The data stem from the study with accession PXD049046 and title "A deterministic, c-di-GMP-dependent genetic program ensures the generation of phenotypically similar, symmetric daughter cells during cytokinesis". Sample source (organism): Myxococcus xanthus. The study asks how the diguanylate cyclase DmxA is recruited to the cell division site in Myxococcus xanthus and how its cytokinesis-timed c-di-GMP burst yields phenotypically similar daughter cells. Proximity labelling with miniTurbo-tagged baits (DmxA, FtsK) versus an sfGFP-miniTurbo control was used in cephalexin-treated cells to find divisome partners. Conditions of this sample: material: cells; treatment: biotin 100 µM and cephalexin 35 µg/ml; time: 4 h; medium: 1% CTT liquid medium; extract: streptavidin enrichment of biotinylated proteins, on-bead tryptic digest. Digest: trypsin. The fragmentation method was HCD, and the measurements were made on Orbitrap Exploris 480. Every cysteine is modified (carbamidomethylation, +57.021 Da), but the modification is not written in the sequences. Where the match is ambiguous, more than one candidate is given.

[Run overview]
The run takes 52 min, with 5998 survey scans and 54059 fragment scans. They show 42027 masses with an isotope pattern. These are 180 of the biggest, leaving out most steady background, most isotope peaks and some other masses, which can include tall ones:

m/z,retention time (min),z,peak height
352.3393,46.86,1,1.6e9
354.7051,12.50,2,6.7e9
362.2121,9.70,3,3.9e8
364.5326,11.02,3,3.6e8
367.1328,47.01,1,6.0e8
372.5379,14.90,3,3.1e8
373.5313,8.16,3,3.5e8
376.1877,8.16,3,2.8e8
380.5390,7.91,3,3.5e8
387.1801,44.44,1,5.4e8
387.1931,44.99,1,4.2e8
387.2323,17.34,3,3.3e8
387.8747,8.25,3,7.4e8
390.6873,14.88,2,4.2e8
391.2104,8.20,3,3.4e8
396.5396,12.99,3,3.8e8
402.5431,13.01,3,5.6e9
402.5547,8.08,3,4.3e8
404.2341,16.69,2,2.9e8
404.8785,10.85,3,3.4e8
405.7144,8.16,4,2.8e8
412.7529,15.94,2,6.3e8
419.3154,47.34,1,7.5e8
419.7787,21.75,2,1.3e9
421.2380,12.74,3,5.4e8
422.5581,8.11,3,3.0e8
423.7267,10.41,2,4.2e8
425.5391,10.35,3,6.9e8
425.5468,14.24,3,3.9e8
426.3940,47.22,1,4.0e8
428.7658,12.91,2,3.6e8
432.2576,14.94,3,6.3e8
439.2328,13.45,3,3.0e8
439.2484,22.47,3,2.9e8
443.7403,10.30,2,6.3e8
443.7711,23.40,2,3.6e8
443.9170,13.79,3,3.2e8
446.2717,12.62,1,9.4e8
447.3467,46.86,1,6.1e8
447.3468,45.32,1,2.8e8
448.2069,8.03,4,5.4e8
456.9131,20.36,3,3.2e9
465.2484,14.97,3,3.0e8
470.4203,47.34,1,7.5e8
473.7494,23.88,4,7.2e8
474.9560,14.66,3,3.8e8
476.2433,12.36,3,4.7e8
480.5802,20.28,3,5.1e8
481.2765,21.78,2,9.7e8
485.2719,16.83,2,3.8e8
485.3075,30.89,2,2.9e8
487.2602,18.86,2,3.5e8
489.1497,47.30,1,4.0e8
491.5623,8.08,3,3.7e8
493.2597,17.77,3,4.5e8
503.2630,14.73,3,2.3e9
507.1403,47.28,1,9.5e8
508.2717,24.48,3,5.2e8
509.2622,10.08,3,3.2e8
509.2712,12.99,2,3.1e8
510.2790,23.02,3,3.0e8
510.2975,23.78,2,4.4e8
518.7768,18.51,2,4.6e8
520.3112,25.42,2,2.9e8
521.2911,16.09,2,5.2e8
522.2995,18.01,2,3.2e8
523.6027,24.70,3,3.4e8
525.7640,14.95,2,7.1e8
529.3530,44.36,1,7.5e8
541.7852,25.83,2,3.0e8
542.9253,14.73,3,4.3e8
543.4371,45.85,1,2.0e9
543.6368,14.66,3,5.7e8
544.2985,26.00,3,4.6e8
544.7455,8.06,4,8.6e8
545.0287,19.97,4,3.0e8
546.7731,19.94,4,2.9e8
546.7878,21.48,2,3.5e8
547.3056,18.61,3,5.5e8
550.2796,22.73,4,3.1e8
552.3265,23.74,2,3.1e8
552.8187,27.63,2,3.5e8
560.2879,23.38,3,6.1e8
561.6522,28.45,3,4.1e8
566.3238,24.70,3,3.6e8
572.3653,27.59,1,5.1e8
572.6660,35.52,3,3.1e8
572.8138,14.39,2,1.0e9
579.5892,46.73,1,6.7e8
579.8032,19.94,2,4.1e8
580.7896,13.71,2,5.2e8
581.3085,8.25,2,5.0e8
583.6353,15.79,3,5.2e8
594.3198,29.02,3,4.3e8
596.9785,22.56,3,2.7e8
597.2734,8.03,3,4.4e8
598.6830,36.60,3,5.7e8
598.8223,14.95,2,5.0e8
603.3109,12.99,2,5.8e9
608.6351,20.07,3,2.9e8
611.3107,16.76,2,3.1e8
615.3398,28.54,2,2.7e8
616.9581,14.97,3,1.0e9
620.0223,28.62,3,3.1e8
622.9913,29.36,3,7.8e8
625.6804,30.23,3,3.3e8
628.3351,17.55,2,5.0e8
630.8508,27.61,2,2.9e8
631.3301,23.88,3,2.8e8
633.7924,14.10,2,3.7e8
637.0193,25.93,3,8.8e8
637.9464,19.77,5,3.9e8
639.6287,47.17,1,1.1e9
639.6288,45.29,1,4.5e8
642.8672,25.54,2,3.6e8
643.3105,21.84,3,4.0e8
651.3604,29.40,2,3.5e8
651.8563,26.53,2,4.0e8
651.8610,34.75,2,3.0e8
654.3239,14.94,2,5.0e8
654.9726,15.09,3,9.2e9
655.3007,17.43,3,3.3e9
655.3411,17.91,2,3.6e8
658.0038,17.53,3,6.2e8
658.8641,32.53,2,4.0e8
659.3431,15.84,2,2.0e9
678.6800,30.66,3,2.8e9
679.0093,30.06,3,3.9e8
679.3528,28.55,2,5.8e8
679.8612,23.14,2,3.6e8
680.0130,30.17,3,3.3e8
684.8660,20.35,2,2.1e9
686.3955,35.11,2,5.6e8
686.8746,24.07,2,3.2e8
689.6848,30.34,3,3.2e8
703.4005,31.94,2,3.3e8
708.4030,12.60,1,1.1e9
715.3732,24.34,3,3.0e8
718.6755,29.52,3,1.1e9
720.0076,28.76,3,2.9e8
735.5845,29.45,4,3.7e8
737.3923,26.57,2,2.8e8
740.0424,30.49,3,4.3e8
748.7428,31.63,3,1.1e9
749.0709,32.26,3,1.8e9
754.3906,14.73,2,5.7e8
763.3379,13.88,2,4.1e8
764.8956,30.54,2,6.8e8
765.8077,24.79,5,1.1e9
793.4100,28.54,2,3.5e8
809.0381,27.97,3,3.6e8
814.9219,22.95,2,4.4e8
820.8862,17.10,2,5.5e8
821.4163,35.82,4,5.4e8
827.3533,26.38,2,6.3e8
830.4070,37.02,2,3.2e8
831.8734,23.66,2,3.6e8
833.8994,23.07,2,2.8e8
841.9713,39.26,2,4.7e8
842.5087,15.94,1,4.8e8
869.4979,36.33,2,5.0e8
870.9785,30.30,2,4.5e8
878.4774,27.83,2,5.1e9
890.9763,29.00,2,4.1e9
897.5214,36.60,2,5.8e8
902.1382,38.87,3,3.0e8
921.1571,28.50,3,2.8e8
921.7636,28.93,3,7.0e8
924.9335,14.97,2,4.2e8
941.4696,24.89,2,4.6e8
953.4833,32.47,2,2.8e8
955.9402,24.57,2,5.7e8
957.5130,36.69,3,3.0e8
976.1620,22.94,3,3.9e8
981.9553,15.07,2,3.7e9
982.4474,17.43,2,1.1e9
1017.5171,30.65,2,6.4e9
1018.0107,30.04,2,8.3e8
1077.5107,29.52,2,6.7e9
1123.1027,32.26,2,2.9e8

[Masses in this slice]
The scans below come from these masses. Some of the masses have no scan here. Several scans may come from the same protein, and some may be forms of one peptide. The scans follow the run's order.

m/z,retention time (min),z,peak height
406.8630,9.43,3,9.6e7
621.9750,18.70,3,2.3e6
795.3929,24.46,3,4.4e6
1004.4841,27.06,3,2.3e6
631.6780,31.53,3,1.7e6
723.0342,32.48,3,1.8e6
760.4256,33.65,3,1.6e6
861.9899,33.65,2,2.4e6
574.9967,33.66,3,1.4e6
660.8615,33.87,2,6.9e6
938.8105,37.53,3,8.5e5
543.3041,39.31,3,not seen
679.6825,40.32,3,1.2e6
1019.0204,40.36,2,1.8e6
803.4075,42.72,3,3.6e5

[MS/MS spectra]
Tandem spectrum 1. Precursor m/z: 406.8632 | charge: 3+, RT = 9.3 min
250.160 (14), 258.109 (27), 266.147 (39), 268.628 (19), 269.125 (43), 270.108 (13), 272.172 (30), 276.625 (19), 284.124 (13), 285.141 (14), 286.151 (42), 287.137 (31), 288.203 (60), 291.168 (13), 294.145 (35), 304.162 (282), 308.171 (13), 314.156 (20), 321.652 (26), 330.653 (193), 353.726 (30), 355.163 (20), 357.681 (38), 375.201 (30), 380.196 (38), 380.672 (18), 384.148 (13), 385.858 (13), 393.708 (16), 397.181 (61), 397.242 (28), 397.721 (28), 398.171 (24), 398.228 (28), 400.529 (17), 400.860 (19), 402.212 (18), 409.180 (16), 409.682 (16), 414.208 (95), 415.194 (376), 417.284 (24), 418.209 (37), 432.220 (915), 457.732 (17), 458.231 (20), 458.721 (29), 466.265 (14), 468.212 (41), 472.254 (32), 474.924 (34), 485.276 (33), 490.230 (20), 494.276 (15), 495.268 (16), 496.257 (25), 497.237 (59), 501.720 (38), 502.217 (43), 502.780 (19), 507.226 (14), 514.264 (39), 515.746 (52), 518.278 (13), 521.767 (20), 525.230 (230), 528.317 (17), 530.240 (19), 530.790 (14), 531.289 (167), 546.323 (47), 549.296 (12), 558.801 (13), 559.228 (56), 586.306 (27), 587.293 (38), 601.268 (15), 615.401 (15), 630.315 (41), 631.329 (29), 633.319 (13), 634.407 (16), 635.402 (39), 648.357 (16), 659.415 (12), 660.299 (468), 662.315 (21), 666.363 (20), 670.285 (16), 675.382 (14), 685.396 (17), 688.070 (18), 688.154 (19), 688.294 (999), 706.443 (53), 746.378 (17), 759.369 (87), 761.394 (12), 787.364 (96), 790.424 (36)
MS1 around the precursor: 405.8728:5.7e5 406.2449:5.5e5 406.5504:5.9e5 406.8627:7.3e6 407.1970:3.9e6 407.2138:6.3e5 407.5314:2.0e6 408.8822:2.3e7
Ion assignments: {"b(6)": 688.294, "a(6)": 660.299, "y(4)": 531.289, "y(2)": 288.203, "b(2)": 286.151, "y(4)-17": 514.264, "y(4)(2+)": 266.147, "parent-18(3+)": 400.860, "b(6)-18": 670.285}
Candidates:
* WVGESEENLR: uncertain

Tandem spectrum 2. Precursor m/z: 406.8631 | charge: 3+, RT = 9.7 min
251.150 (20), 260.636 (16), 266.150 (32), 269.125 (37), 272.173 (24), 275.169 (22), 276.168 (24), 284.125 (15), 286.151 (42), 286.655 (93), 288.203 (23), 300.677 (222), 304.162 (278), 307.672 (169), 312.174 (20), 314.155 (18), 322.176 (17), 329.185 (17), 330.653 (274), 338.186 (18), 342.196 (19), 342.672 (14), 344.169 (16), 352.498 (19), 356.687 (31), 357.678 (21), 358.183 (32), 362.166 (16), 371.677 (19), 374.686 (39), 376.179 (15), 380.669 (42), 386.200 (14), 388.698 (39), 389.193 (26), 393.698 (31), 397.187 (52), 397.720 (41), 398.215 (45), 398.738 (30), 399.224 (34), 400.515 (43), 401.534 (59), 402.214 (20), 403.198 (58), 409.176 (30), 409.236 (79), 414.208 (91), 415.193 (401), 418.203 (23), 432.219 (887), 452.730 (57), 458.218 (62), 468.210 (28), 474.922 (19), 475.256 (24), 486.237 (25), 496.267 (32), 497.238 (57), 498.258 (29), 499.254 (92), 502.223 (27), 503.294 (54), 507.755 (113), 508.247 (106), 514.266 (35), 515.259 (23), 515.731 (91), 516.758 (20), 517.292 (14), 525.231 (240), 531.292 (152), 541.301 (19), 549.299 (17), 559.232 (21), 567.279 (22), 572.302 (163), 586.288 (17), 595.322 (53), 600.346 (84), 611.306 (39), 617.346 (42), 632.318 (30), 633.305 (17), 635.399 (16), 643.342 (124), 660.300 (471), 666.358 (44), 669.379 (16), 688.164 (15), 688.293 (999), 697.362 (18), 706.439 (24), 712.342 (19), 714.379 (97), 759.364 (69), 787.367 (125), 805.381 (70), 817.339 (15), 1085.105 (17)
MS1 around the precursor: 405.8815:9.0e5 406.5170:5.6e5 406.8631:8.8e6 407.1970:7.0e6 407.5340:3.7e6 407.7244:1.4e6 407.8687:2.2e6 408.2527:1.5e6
Ion assignments: {"b(6)": 688.293, "a(6)": 660.300, "y(4)": 531.292, "y(9)-18(2+)": 507.755, "y(9)-17(2+)": 508.247, "y(8)-18(2+)": 458.218, "b(2)": 286.151, "y(4)-17": 514.266, "y(4)(2+)": 266.150, "y(2)": 288.203, "y(9)(2+)": 516.758, "b(7)": 817.339}
Candidates:
* WVGESEENLR: favoured

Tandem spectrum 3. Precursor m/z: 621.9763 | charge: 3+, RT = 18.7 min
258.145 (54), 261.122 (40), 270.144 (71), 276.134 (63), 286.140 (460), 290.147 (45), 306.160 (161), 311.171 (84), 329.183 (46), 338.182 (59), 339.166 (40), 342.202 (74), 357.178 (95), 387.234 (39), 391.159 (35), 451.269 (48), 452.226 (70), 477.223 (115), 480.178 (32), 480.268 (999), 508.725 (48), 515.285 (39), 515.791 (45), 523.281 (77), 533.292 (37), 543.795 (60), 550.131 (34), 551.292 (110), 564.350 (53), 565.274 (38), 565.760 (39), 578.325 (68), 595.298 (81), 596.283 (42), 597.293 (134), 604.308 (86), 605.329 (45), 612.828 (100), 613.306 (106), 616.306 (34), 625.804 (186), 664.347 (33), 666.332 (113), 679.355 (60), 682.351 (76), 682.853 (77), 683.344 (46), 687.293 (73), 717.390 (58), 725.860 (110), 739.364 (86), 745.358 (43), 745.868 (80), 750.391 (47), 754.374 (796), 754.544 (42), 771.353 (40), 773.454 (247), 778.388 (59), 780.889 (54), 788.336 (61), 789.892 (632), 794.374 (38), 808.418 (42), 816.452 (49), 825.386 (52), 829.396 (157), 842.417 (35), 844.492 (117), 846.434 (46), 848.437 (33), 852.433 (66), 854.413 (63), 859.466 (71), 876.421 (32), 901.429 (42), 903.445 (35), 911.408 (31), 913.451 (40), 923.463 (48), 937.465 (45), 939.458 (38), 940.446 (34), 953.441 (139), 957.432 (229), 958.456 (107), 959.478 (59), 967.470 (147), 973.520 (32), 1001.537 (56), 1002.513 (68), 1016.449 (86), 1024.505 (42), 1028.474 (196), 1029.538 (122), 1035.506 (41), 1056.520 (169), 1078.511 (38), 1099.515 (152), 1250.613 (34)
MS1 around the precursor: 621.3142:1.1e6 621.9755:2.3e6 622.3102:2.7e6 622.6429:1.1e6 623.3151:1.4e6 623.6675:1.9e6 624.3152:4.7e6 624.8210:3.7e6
Ion assignments: {"y(4)": 480.268, "y(14)(2+)": 754.374, "y(15)(2+)": 789.892, "b(3)": 286.140, "y(11)(2+)": 625.804, "y(9)": 1056.520, "y(7)": 829.396, "y(10)(2+)": 597.293, "y(6)": 666.332, "y(13)(2+)": 725.860, "b(4)": 357.178, "y(5)": 595.298, "y(14)-17(2+)": 745.868, "y(12)(2+) M+1": 682.853, "y(12)(2+)": 682.351, "a(3)": 258.145, "y(15)-18(2+)": 780.889, "a(4)": 329.183, "y(16)(2+)": 846.434, "b(4)-18": 339.166, "y(11)": 1250.613}
Candidates:
* GDLAGSLGHVQYADPAHR: secure

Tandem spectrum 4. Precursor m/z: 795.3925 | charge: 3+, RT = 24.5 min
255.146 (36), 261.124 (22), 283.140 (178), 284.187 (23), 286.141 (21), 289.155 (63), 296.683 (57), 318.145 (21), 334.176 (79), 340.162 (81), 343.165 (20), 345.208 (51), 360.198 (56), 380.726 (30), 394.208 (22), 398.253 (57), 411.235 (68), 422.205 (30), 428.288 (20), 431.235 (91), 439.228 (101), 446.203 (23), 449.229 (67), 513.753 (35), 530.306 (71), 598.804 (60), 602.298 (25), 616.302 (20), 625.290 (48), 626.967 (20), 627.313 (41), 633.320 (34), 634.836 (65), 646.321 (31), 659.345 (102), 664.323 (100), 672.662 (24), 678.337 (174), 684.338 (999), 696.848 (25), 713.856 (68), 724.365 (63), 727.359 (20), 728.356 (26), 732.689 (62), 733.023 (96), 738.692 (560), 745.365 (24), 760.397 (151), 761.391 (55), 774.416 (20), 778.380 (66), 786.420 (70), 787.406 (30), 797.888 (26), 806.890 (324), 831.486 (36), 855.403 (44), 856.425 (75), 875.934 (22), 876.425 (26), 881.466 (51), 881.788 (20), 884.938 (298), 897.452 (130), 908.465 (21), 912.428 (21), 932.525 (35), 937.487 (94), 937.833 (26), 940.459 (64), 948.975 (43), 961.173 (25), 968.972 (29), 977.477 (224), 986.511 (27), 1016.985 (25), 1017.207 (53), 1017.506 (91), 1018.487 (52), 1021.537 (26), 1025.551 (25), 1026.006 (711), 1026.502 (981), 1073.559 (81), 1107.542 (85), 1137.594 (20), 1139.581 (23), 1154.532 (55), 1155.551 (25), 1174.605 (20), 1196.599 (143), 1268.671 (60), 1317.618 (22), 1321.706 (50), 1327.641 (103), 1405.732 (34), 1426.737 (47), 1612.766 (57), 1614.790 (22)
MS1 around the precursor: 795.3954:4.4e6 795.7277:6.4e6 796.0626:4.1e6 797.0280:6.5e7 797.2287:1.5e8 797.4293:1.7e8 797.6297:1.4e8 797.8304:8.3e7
Ion assignments: {"y(20)(3+)": 684.338, "y(9)": 1026.502, "y(20)(2+)": 1026.006, "y(21)(3+)": 738.692, "y(15)(2+)": 806.890, "y(17)(2+)": 884.938, "b(19)(2+)": 977.477, "int(PGQ)": 283.140, "y(7)": 760.397, "y(11)": 1196.599, "y(8)": 897.452, "y(12)": 1327.641, "y(6)": 659.345, "int(PGQGV)": 439.228, "y(12)(2+)": 664.323, "y(20)-17(2+)": 1017.506, "b(4)": 431.235, "y(21)(2+)": 1107.542, "int(PGQG)": 340.162, "b(3)": 334.176, "y(16)(2+)": 856.425, "y(5)": 530.306, "y(13)(2+)": 713.856, "y(8)(2+)": 449.229, "y(14)(2+)": 778.380, "b(10)-18": 940.459, "y(11)(2+)": 598.804, "y(15)": 1612.766, "y(3)": 360.198, "y(13)": 1426.737, "y(18)(2+)": 948.975, "y(9)(2+)": 513.753, "b(19)-17(2+)": 968.972, "y(15)-18(2+)": 797.888, "y(17)-17(2+)": 876.425, "y(20)-18(2+)": 1016.985, "int(YPGQ)": 446.203, "y(10)": 1139.581, "int(YP)": 261.124, "y(17)-18(2+)": 875.934, "int(YPG)": 318.145, "int(VGE)": 286.141, "b(6)": 616.302}
Candidates:
* AVYPGQGVGEVMGIEHTEVAGQR: secure

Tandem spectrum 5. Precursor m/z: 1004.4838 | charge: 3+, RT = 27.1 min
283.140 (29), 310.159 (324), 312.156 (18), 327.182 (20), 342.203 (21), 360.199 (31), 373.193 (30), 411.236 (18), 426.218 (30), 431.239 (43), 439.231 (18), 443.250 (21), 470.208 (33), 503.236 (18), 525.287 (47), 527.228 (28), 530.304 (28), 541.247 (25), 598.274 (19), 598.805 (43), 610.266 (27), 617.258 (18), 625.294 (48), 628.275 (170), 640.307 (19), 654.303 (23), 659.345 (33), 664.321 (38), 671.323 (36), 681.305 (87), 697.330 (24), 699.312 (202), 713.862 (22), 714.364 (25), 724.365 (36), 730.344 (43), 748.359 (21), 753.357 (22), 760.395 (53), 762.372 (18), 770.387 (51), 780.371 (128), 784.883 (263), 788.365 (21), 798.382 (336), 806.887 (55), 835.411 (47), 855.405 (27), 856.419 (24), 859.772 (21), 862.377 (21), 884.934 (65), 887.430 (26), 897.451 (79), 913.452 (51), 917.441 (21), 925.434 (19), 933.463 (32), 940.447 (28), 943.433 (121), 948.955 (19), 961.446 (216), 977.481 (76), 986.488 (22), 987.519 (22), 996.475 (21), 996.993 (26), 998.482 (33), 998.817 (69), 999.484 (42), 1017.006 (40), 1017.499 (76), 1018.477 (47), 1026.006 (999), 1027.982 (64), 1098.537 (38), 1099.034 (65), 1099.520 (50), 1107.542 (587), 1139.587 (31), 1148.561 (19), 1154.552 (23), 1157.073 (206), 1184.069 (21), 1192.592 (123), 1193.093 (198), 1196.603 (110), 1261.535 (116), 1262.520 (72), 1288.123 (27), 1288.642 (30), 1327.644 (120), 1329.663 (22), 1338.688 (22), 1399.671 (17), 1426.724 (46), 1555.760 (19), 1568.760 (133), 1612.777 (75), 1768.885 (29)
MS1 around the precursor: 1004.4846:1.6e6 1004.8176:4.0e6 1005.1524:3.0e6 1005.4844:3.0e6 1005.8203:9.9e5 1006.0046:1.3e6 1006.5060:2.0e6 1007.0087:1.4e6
Compared with scan 4, the neutral mass is about 627.27 Da heavier. Shared peaks include that scan's y(13)(2+), y(15), y(15)(2+), y(16)(2+), y(17)(2+), y(18)(2+), y(20)(2+) and y(21)(2+). Shifted by that mass: scan 4's b(3) to 961.446 (b(7) here).
Ion assignments: {"y(20)(2+)": 1026.006, "y(21)(2+)": 1107.542, "b(6)": 798.382, "b(7)": 961.446, "y(22)(2+)": 1157.073, "b(5)": 699.312, "y(23)(2+) M+1": 1193.093, "b(4)": 628.275, "b(6)-18": 780.371, "y(23)(2+)": 1192.592, "b(7)-18": 943.433, "y(12)": 1327.644, "y(11)": 1196.603, "b(5)-18": 681.305, "y(8)": 897.451, "y(20)-17(2+)": 1017.499, "y(19)(2+)": 977.481, "y(15)": 1612.777, "parent-17(3+)": 998.817, "y(17)(2+)": 884.934, "y(21)-17(2+)": 1099.034, "y(15)(2+)": 806.887, "y(7)": 760.395, "y(24)(3+)": 913.452, "a(6)": 770.387, "int(K[Biotin]AV)": 525.287, "y(13)": 1426.724, "y(11)(2+)": 598.805, "y(4)": 431.239, "y(20)-18(2+)": 1017.006, "y(12)(2+)": 664.321, "y(21)-18(2+)": 1098.537, "a(5)": 671.323, "int(DK[Biotin])": 470.208, "y(6)": 659.345, "parent-18(3+)": 998.482, "y(3)": 360.199, "y(10)": 1139.587, "int(K[Biotin]A)": 426.218, "int(PGQ)": 283.140, "y(17)": 1768.885, "y(5)": 530.304, "int(GDK[Biotin])": 527.228, "y(18)-17(2+)": 940.447, "b(4)-18": 610.266, "int(DK[Biotin]A)": 541.247, "y(13)(2+) M+1": 714.364, "y(16)(2+)": 856.419, "y(13)(2+)": 713.862, "y(23)-17(2+)": 1184.069, "y(18)(2+)": 948.955, "y(22)-17(2+)": 1148.561, "y(14)": 1555.760, "int(PGQGV)": 439.231, "b(12)": 1399.671}
Candidates:
* TGDK[Biotin]AVYPGQGVGEVMGIEHTEVAGQR: probable

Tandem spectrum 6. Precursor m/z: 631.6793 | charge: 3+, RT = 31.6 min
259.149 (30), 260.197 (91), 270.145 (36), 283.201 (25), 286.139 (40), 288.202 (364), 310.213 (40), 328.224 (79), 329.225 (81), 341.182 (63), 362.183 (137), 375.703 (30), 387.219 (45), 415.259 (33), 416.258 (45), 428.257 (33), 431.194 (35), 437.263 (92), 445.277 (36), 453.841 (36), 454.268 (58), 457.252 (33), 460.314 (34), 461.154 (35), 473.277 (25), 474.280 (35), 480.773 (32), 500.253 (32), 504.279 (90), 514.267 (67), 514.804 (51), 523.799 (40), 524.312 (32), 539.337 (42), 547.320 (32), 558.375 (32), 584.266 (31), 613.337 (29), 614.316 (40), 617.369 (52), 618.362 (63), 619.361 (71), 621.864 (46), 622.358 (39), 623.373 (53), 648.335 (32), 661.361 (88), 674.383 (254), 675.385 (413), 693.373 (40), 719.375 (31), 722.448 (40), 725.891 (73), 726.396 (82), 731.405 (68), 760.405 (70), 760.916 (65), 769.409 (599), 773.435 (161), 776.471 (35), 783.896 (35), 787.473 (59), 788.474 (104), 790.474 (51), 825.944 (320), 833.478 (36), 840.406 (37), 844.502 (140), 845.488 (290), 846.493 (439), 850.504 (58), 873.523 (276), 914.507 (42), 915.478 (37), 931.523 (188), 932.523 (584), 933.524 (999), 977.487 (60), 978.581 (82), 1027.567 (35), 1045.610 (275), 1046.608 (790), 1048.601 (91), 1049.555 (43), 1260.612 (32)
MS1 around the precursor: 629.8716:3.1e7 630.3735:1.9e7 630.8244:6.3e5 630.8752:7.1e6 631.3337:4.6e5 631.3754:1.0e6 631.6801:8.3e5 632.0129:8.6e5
Ion assignments: {"y(13)(2+)": 769.409, "y(14)(2+)": 825.944, "y(2)": 260.197, "y(11)(2+)": 661.361, "y(12)(2+) M+1": 726.396, "y(8)": 978.581, "a(3)": 328.224, "y(12)(2+)": 725.891, "y(13)-18(2+)": 760.405, "y(7)": 850.504, "y(5)": 623.373, "y(9)(2+)": 539.337, "y(6)": 722.448, "y(7)-17": 833.478, "y(4)": 460.314}
Candidates:
* EIISEEDVKQVYSILK: secure

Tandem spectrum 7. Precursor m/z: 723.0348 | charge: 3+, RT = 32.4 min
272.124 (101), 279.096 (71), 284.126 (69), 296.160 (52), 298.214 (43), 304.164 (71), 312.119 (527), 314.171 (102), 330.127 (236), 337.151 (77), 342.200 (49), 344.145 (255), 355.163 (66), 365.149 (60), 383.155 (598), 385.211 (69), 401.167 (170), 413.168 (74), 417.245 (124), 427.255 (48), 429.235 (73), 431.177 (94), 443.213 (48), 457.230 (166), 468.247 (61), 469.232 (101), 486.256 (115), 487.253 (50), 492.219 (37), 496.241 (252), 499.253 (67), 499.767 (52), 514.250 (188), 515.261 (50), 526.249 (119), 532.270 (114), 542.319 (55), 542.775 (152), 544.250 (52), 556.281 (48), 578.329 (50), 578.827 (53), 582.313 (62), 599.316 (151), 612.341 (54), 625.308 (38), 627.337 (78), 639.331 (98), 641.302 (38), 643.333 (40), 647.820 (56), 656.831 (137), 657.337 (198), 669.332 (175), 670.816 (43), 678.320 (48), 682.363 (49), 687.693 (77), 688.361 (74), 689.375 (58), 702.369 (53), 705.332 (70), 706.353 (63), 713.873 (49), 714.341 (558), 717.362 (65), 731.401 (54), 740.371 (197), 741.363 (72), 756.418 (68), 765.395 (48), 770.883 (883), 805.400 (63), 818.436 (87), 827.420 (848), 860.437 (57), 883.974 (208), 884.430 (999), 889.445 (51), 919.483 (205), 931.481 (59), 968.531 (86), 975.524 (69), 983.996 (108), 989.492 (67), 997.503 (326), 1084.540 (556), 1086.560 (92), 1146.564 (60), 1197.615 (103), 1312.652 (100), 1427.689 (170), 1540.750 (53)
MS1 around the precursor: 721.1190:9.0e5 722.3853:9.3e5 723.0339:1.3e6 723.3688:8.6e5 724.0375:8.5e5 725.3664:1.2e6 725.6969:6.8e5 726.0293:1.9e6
Ion assignments: {"y(8)": 884.430, "y(14)(2+)": 770.883, "y(15)(2+)": 827.420, "b(4)-18": 383.155, "y(13)(2+)": 714.341, "y(10)": 1084.540, "b(3)-18": 312.119, "y(9)": 997.503, "int(LDD)": 344.145, "b(5)-18": 496.241, "b(3)": 330.127, "y(16)(2+)": 883.974, "y(17)(2+)": 919.483, "y(12)(2+) M+1": 657.337, "y(6)": 740.371, "b(5)": 514.250, "y(5)": 669.332, "y(13)": 1427.689, "b(4)": 401.167, "int(LLDD)": 457.230, "y(10)(2+)": 542.775, "y(11)(2+)": 599.316, "y(12)(2+)": 656.831, "y(3)": 417.245, "a(5)": 486.256, "y(4)": 532.270, "y(18)(2+)": 983.996, "y(11)": 1197.615, "int(EAL)": 314.171, "int(AEA)": 272.124, "y(12)": 1312.652, "int(DDLS)": 431.177, "y(15)-18(2+)": 818.436, "b(6)": 627.337, "int(DLSL)": 429.235, "y(2)": 304.164, "y(13)-18(2+)": 705.332, "int(AEAL)": 385.211, "y(9)(2+)": 499.253, "parent-17(3+)": 717.362, "y(12)-18(2+)": 647.820, "y(14)": 1540.750, "int(EAL-18)": 296.160, "int(LLD)": 342.200, "int(EALL)": 427.255, "int(ALL)": 298.214}
Candidates:
* EAEALLLDDLSLGSAHDLER: secure

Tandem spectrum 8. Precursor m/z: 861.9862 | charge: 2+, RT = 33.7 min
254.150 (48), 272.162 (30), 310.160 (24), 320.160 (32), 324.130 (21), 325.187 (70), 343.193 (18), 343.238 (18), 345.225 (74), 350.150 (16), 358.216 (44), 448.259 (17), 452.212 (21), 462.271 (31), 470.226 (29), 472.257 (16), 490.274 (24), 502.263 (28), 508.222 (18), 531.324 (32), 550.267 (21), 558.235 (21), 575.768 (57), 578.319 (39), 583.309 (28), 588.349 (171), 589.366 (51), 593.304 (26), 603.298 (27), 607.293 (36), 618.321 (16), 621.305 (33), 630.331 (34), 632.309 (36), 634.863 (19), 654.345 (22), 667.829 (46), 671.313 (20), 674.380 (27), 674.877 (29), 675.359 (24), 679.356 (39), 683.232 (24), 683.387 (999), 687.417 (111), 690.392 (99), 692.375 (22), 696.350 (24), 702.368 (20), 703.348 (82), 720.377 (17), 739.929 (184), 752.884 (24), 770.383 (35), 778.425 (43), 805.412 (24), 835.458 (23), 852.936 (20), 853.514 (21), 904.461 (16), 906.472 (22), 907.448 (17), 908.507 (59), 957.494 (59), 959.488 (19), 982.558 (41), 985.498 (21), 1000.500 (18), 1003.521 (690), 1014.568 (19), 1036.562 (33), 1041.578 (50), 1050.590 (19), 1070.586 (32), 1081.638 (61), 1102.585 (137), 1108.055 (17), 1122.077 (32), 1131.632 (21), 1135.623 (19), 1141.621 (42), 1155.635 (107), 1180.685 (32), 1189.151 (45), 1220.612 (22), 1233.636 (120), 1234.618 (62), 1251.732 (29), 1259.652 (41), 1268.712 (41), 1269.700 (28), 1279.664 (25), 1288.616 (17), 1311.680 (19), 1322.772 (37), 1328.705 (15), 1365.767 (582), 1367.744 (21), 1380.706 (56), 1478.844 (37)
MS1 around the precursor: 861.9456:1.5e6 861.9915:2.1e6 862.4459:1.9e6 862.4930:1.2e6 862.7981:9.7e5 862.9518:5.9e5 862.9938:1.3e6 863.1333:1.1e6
Ion assignments: {"y(11)(2+)": 683.387, "y(11)": 1365.767, "y(12)(2+)": 739.929, "y(6)": 588.349, "y(7)": 687.417, "y(9)": 1155.635, "y(3)": 345.225, "int(PIN)": 325.187, "y(8)": 1041.578, "b(3)": 358.216, "int(PINK[Biotin]V)": 778.425, "y(10)": 1268.712, "y(9)(2+)": 578.319, "int(PINK[Biotin])": 679.356, "y(12)": 1478.844, "b(7)": 1036.562, "y(5)": 531.324, "y(11)-17(2+)": 674.877, "y(11)-18(2+)": 674.380, "y(10)(2+)": 634.863, "b(8)": 1135.623}
Candidates:
* IMIPINK[Biotin]VGSVGLR: probable

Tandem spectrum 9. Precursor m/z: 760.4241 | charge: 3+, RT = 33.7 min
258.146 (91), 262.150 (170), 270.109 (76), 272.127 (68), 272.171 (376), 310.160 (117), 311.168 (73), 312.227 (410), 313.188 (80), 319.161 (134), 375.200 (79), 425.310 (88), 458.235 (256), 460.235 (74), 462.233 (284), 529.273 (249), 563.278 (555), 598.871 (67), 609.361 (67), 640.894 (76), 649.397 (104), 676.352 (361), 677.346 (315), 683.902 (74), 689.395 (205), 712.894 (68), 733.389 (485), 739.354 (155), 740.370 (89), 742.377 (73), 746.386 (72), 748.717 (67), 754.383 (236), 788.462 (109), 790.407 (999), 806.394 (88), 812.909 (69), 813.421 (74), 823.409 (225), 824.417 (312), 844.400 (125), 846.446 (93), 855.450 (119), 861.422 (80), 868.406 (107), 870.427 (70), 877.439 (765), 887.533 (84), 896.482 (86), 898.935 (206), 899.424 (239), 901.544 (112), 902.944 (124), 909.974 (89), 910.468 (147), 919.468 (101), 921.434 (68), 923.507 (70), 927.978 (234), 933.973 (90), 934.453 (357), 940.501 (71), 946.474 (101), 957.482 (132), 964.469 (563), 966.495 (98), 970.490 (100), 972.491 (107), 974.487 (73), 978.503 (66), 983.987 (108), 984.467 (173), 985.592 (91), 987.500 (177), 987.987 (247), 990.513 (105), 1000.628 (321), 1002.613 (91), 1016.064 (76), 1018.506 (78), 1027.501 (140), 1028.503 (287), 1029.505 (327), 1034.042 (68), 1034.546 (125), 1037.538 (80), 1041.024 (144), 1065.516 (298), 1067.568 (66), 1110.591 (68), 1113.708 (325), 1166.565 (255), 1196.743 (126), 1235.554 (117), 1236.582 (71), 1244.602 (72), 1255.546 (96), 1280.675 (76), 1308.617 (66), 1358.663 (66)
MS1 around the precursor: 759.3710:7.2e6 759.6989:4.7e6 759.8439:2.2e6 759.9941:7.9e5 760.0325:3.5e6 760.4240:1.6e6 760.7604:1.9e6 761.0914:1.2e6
Ion assignments: {"y(8)": 790.407, "y(9)": 877.439, "y(10)": 964.469, "y(5)": 563.278, "y(7)": 733.389, "b(3)": 312.227, "y(6)": 676.352, "b(10)": 1113.708, "b(9)": 1000.628, "y(11)": 1065.516, "y(4)": 462.233, "y(12)": 1166.565, "y(15)(2+)": 754.383, "y(18)(2+)": 927.978, "int(PHLDLL)": 689.395, "b(11)-18": 1196.743, "y(20)(2+) M+1": 1034.546, "b(12)-18(2+)": 649.397, "y(10)-18": 946.474, "y(18)-17(2+)": 919.468, "b(4)": 425.310, "b(8)": 887.533, "y(3)": 375.200, "y(20)(2+)": 1034.042, "b(11)-18(2+)": 598.871}
Candidates:
* IVVLPHLDLLTTSSGGLTSEAR: secure
Probable co-eluting peptide: AVSAEGGSLFNSQGFFFAGEPR/3 at m/z 759.03, with b(3) 258.146, y(2) 272.171, y(4) 458.235, y(5) 529.273, y(7) 823.409, y(9) 1027.501

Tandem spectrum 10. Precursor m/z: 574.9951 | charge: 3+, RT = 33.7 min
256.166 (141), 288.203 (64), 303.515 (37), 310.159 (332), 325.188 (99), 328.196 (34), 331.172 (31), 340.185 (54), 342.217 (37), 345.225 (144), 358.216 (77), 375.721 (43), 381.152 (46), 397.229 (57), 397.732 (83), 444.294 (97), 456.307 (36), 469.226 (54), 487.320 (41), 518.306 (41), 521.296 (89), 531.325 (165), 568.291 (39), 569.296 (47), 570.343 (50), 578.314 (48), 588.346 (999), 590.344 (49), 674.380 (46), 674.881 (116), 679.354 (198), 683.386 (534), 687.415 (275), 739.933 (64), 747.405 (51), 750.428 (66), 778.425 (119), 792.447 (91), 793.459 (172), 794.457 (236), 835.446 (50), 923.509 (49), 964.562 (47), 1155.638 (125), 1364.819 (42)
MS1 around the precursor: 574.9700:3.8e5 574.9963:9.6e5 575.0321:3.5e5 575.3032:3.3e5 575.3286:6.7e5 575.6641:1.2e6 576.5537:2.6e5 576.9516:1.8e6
The same neutral mass as scan 8, at another charge and at about the same time. The peaks in common include that scan's y(3), y(5), y(6), y(7), y(9), y(9)(2+), y(11)(2+) and y(12)(2+).
Ion assignments: {"y(6)": 588.346, "y(11)(2+)": 683.386, "y(7)": 687.415, "y(5)": 531.325, "y(3)": 345.225, "y(9)": 1155.638, "int(PINK[Biotin]V)": 778.425, "y(11)-17(2+)": 674.881, "int(PIN)": 325.188, "y(4)": 444.294, "y(8)(2+)": 521.296, "b(3)": 358.216, "y(12)(2+)": 739.933, "y(2)": 288.203, "int(NK[Biotin])": 469.226, "int(PINK[Biotin]VG)": 835.446, "y(6)-18": 570.343, "y(9)(2+)": 578.314, "y(11)-18(2+)": 674.380, "int(NK[Biotin]V)": 568.291, "y(3)-17": 328.196}
Candidates:
* IMIPINK[Biotin]VGSVGLR: probable

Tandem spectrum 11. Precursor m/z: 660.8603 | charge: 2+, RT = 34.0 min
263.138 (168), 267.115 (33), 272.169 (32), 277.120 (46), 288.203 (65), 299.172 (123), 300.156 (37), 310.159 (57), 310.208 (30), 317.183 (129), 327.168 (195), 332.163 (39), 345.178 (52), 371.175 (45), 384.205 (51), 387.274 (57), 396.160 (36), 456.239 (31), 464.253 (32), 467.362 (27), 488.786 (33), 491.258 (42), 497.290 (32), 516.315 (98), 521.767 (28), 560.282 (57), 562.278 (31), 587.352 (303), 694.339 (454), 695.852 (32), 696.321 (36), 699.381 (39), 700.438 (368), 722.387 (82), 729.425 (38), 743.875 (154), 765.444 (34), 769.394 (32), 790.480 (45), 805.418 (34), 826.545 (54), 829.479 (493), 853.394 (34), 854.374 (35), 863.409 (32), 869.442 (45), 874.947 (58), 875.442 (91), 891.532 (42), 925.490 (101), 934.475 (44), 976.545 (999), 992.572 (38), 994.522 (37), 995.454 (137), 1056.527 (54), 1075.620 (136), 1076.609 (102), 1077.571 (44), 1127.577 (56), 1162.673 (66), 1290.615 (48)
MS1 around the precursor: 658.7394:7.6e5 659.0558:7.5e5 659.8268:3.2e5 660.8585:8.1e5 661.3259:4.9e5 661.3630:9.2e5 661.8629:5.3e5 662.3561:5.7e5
Ion assignments: {"y(8)": 976.545, "y(7)": 829.479, "y(6)": 700.438, "y(5)": 587.352, "b(4)-18": 327.168, "y(9)": 1075.620, "a(4)": 317.183, "y(4)": 516.315, "y(2)": 288.203, "y(3)": 387.274, "b(4)": 345.178, "int(FE)": 277.120, "int(AEV)": 300.156, "b(8)": 805.418, "y(8)(2+)": 488.786}
Candidates:
* TGSVFEIAEVLR: secure

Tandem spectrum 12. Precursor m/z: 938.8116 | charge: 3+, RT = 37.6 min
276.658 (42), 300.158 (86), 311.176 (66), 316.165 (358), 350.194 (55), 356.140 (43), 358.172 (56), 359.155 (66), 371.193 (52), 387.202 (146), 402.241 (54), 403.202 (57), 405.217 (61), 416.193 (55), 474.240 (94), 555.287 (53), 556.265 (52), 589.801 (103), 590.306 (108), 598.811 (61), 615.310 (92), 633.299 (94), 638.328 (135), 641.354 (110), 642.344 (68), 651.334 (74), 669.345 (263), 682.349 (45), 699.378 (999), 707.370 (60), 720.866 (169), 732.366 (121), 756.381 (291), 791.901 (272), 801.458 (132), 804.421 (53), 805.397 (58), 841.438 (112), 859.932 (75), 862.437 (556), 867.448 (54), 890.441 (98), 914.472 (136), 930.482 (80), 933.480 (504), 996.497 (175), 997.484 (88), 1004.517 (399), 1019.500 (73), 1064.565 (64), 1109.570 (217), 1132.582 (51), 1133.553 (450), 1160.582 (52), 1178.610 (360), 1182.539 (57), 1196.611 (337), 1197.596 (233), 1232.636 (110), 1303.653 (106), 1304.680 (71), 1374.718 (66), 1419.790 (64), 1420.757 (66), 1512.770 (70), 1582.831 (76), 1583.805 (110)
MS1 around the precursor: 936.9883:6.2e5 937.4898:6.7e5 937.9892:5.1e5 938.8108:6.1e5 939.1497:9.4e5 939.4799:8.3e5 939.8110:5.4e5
Ion assignments: {"y(6)": 699.378, "y(7)": 862.437, "y(8)": 933.480, "y(10)": 1133.553, "y(9)": 1004.517, "b(11)-18": 1178.610, "int(PFA)": 316.165, "b(11)": 1196.611, "b(6)": 669.345, "b(10)": 1109.570, "b(9)": 996.497, "int(PFAA)": 387.202, "y(11)": 1232.636, "a(6)": 641.354, "y(12)": 1303.653, "int(AVE)": 300.158, "b(15)": 1582.831, "b(6)-18": 651.334, "y(13)": 1374.718, "y(6)(2+)": 350.194, "b(8)": 867.448, "y(3)": 402.241, "b(5)": 556.265, "int(AAVE)": 371.193, "y(6)-17": 682.349}
Candidates:
* IPEESLPTELSPFAAVEAAYPAELNR: secure

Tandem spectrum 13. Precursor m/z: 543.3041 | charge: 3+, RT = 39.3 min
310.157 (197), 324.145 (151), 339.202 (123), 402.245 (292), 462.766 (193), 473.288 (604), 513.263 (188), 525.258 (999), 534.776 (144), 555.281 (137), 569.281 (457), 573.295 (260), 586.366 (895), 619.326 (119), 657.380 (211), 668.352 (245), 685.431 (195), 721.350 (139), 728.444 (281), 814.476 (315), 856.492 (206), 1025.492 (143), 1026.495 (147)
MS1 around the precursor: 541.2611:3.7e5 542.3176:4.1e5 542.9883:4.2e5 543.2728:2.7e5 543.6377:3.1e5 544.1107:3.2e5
Ion assignments: {"y(5)": 586.366, "y(4)": 473.288, "y(7)": 814.476, "y(3)": 402.245, "b(6)": 573.295, "b(7)-18": 668.352, "y(6)": 685.431, "y(8)-18(2+)": 462.766, "b(6)-18": 555.281}
Candidates:
* STLEAAIQEVLAVQR: probable

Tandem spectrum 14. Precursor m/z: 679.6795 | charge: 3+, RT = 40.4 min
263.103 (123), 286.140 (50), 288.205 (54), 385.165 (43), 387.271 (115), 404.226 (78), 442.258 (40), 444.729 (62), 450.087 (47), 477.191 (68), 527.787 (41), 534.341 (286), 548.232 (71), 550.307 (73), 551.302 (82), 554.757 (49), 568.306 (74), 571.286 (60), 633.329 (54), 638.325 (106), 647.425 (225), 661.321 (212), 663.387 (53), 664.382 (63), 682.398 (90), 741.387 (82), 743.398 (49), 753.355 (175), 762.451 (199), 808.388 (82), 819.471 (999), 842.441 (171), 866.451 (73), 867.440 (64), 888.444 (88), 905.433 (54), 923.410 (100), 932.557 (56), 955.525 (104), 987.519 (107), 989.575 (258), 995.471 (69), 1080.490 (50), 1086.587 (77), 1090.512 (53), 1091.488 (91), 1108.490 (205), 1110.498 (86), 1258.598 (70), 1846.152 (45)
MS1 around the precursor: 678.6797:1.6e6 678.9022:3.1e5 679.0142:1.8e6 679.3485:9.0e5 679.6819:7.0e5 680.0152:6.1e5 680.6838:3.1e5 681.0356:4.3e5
Ion assignments: {"b(8)-18": 762.451, "y(7)": 753.355, "y(6)": 638.325, "y(10)": 1110.498, "y(5)": 551.302, "y(4)": 404.226, "b(6)": 568.306, "b(6)-18": 550.307, "y(8)": 866.451, "y(9)": 995.471, "b(7)-18": 663.387}
Candidates:
* QAAPSIIVFDELDSFASAR: probable

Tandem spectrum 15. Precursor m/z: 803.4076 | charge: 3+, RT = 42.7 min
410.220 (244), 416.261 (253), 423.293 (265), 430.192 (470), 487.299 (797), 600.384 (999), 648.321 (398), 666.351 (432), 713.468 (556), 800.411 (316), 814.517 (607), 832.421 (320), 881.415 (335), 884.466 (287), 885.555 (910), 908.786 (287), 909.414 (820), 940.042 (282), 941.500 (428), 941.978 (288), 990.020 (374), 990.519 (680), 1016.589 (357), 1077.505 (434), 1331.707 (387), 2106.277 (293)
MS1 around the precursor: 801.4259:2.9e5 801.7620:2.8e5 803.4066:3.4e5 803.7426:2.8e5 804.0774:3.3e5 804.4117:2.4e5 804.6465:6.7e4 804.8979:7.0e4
Ion assignments: {"y(5)": 600.384, "y(8)": 885.555, "b(9)": 909.414, "y(4)": 487.299, "y(19)(2+) M+1": 990.519, "y(7)": 814.517, "y(6)": 713.468, "b(4)": 430.192, "b(11)": 1077.505, "y(18)(2+)": 941.500, "y(12)": 1331.707, "y(19)(2+)": 990.020, "y(9)": 1016.589, "a(9)": 881.415, "y(3)": 416.261}
Candidates:
* TAQEPPPGMPAPSMMATLIAQLR: secure

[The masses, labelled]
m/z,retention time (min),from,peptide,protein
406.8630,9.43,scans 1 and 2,WVGESEENLR (uncertain),"ATP-binding protein (A0AAE6KS98), if the peptide is right"
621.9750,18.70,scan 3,GDLAGSLGHVQYADPAHR,ATP-binding protein (A0AAE6KS98)
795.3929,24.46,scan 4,AVYPGQGVGEVMGIEHTEVAGQR,CarD family transcriptional regulator (A0A4Y6DDX4)
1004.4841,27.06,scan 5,TGDK[Biotin]AVYPGQGVGEVMGIEHTEVAGQR,CarD family transcriptional regulator (A0A4Y6DDX4)
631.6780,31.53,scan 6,EIISEEDVKQVYSILK,CarD family transcriptional regulator (A0A4Y6DDX4)
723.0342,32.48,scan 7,EAEALLLDDLSLGSAHDLER,ATP-binding protein (A0AAE6KS98)
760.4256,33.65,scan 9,IVVLPHLDLLTTSSGGLTSEAR,ATP-binding protein (A0AAE6KS98)
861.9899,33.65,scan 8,IMIPINK[Biotin]VGSVGLR,CarD family transcriptional regulator (A0A4Y6DDX4)
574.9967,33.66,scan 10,IMIPINK[Biotin]VGSVGLR,CarD family transcriptional regulator (A0A4Y6DDX4)
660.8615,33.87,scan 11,TGSVFEIAEVLR,CarD family transcriptional regulator (A0A4Y6DDX4)
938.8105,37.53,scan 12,IPEESLPTELSPFAAVEAAYPAELNR,ATP-binding protein (A0AAE6KS98)
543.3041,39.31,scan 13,STLEAAIQEVLAVQR,ATP-binding protein (A0AAE6KS98)
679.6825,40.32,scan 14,QAAPSIIVFDELDSFASAR,ATP-binding protein (A0AAE6KS98)
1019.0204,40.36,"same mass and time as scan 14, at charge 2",QAAPSIIVFDELDSFASAR,ATP-binding protein (A0AAE6KS98)
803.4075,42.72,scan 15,TAQEPPPGMPAPSMMATLIAQLR,ATP-binding protein (A0AAE6KS98)

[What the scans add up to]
- Scans 3, 7, 9, 12, 13, 14 and 15: 7 peptides of ATP-binding protein (BHS09_13980, A0AAE6KS98). These scans cover residues 5-30, 75-97, 108-129, 346-364, 545-562, 582-601 and 643-657 of its 706 residues. Scans 1 and 2 may belong here too.
- Scans 4, 5, 6, 8, 10 and 11: 5 peptides of CarD family transcriptional regulator (BHS09_12625, A0A4Y6DDX4). These scans cover residues 7-33, 48-77 and 101-112 of its 164 residues.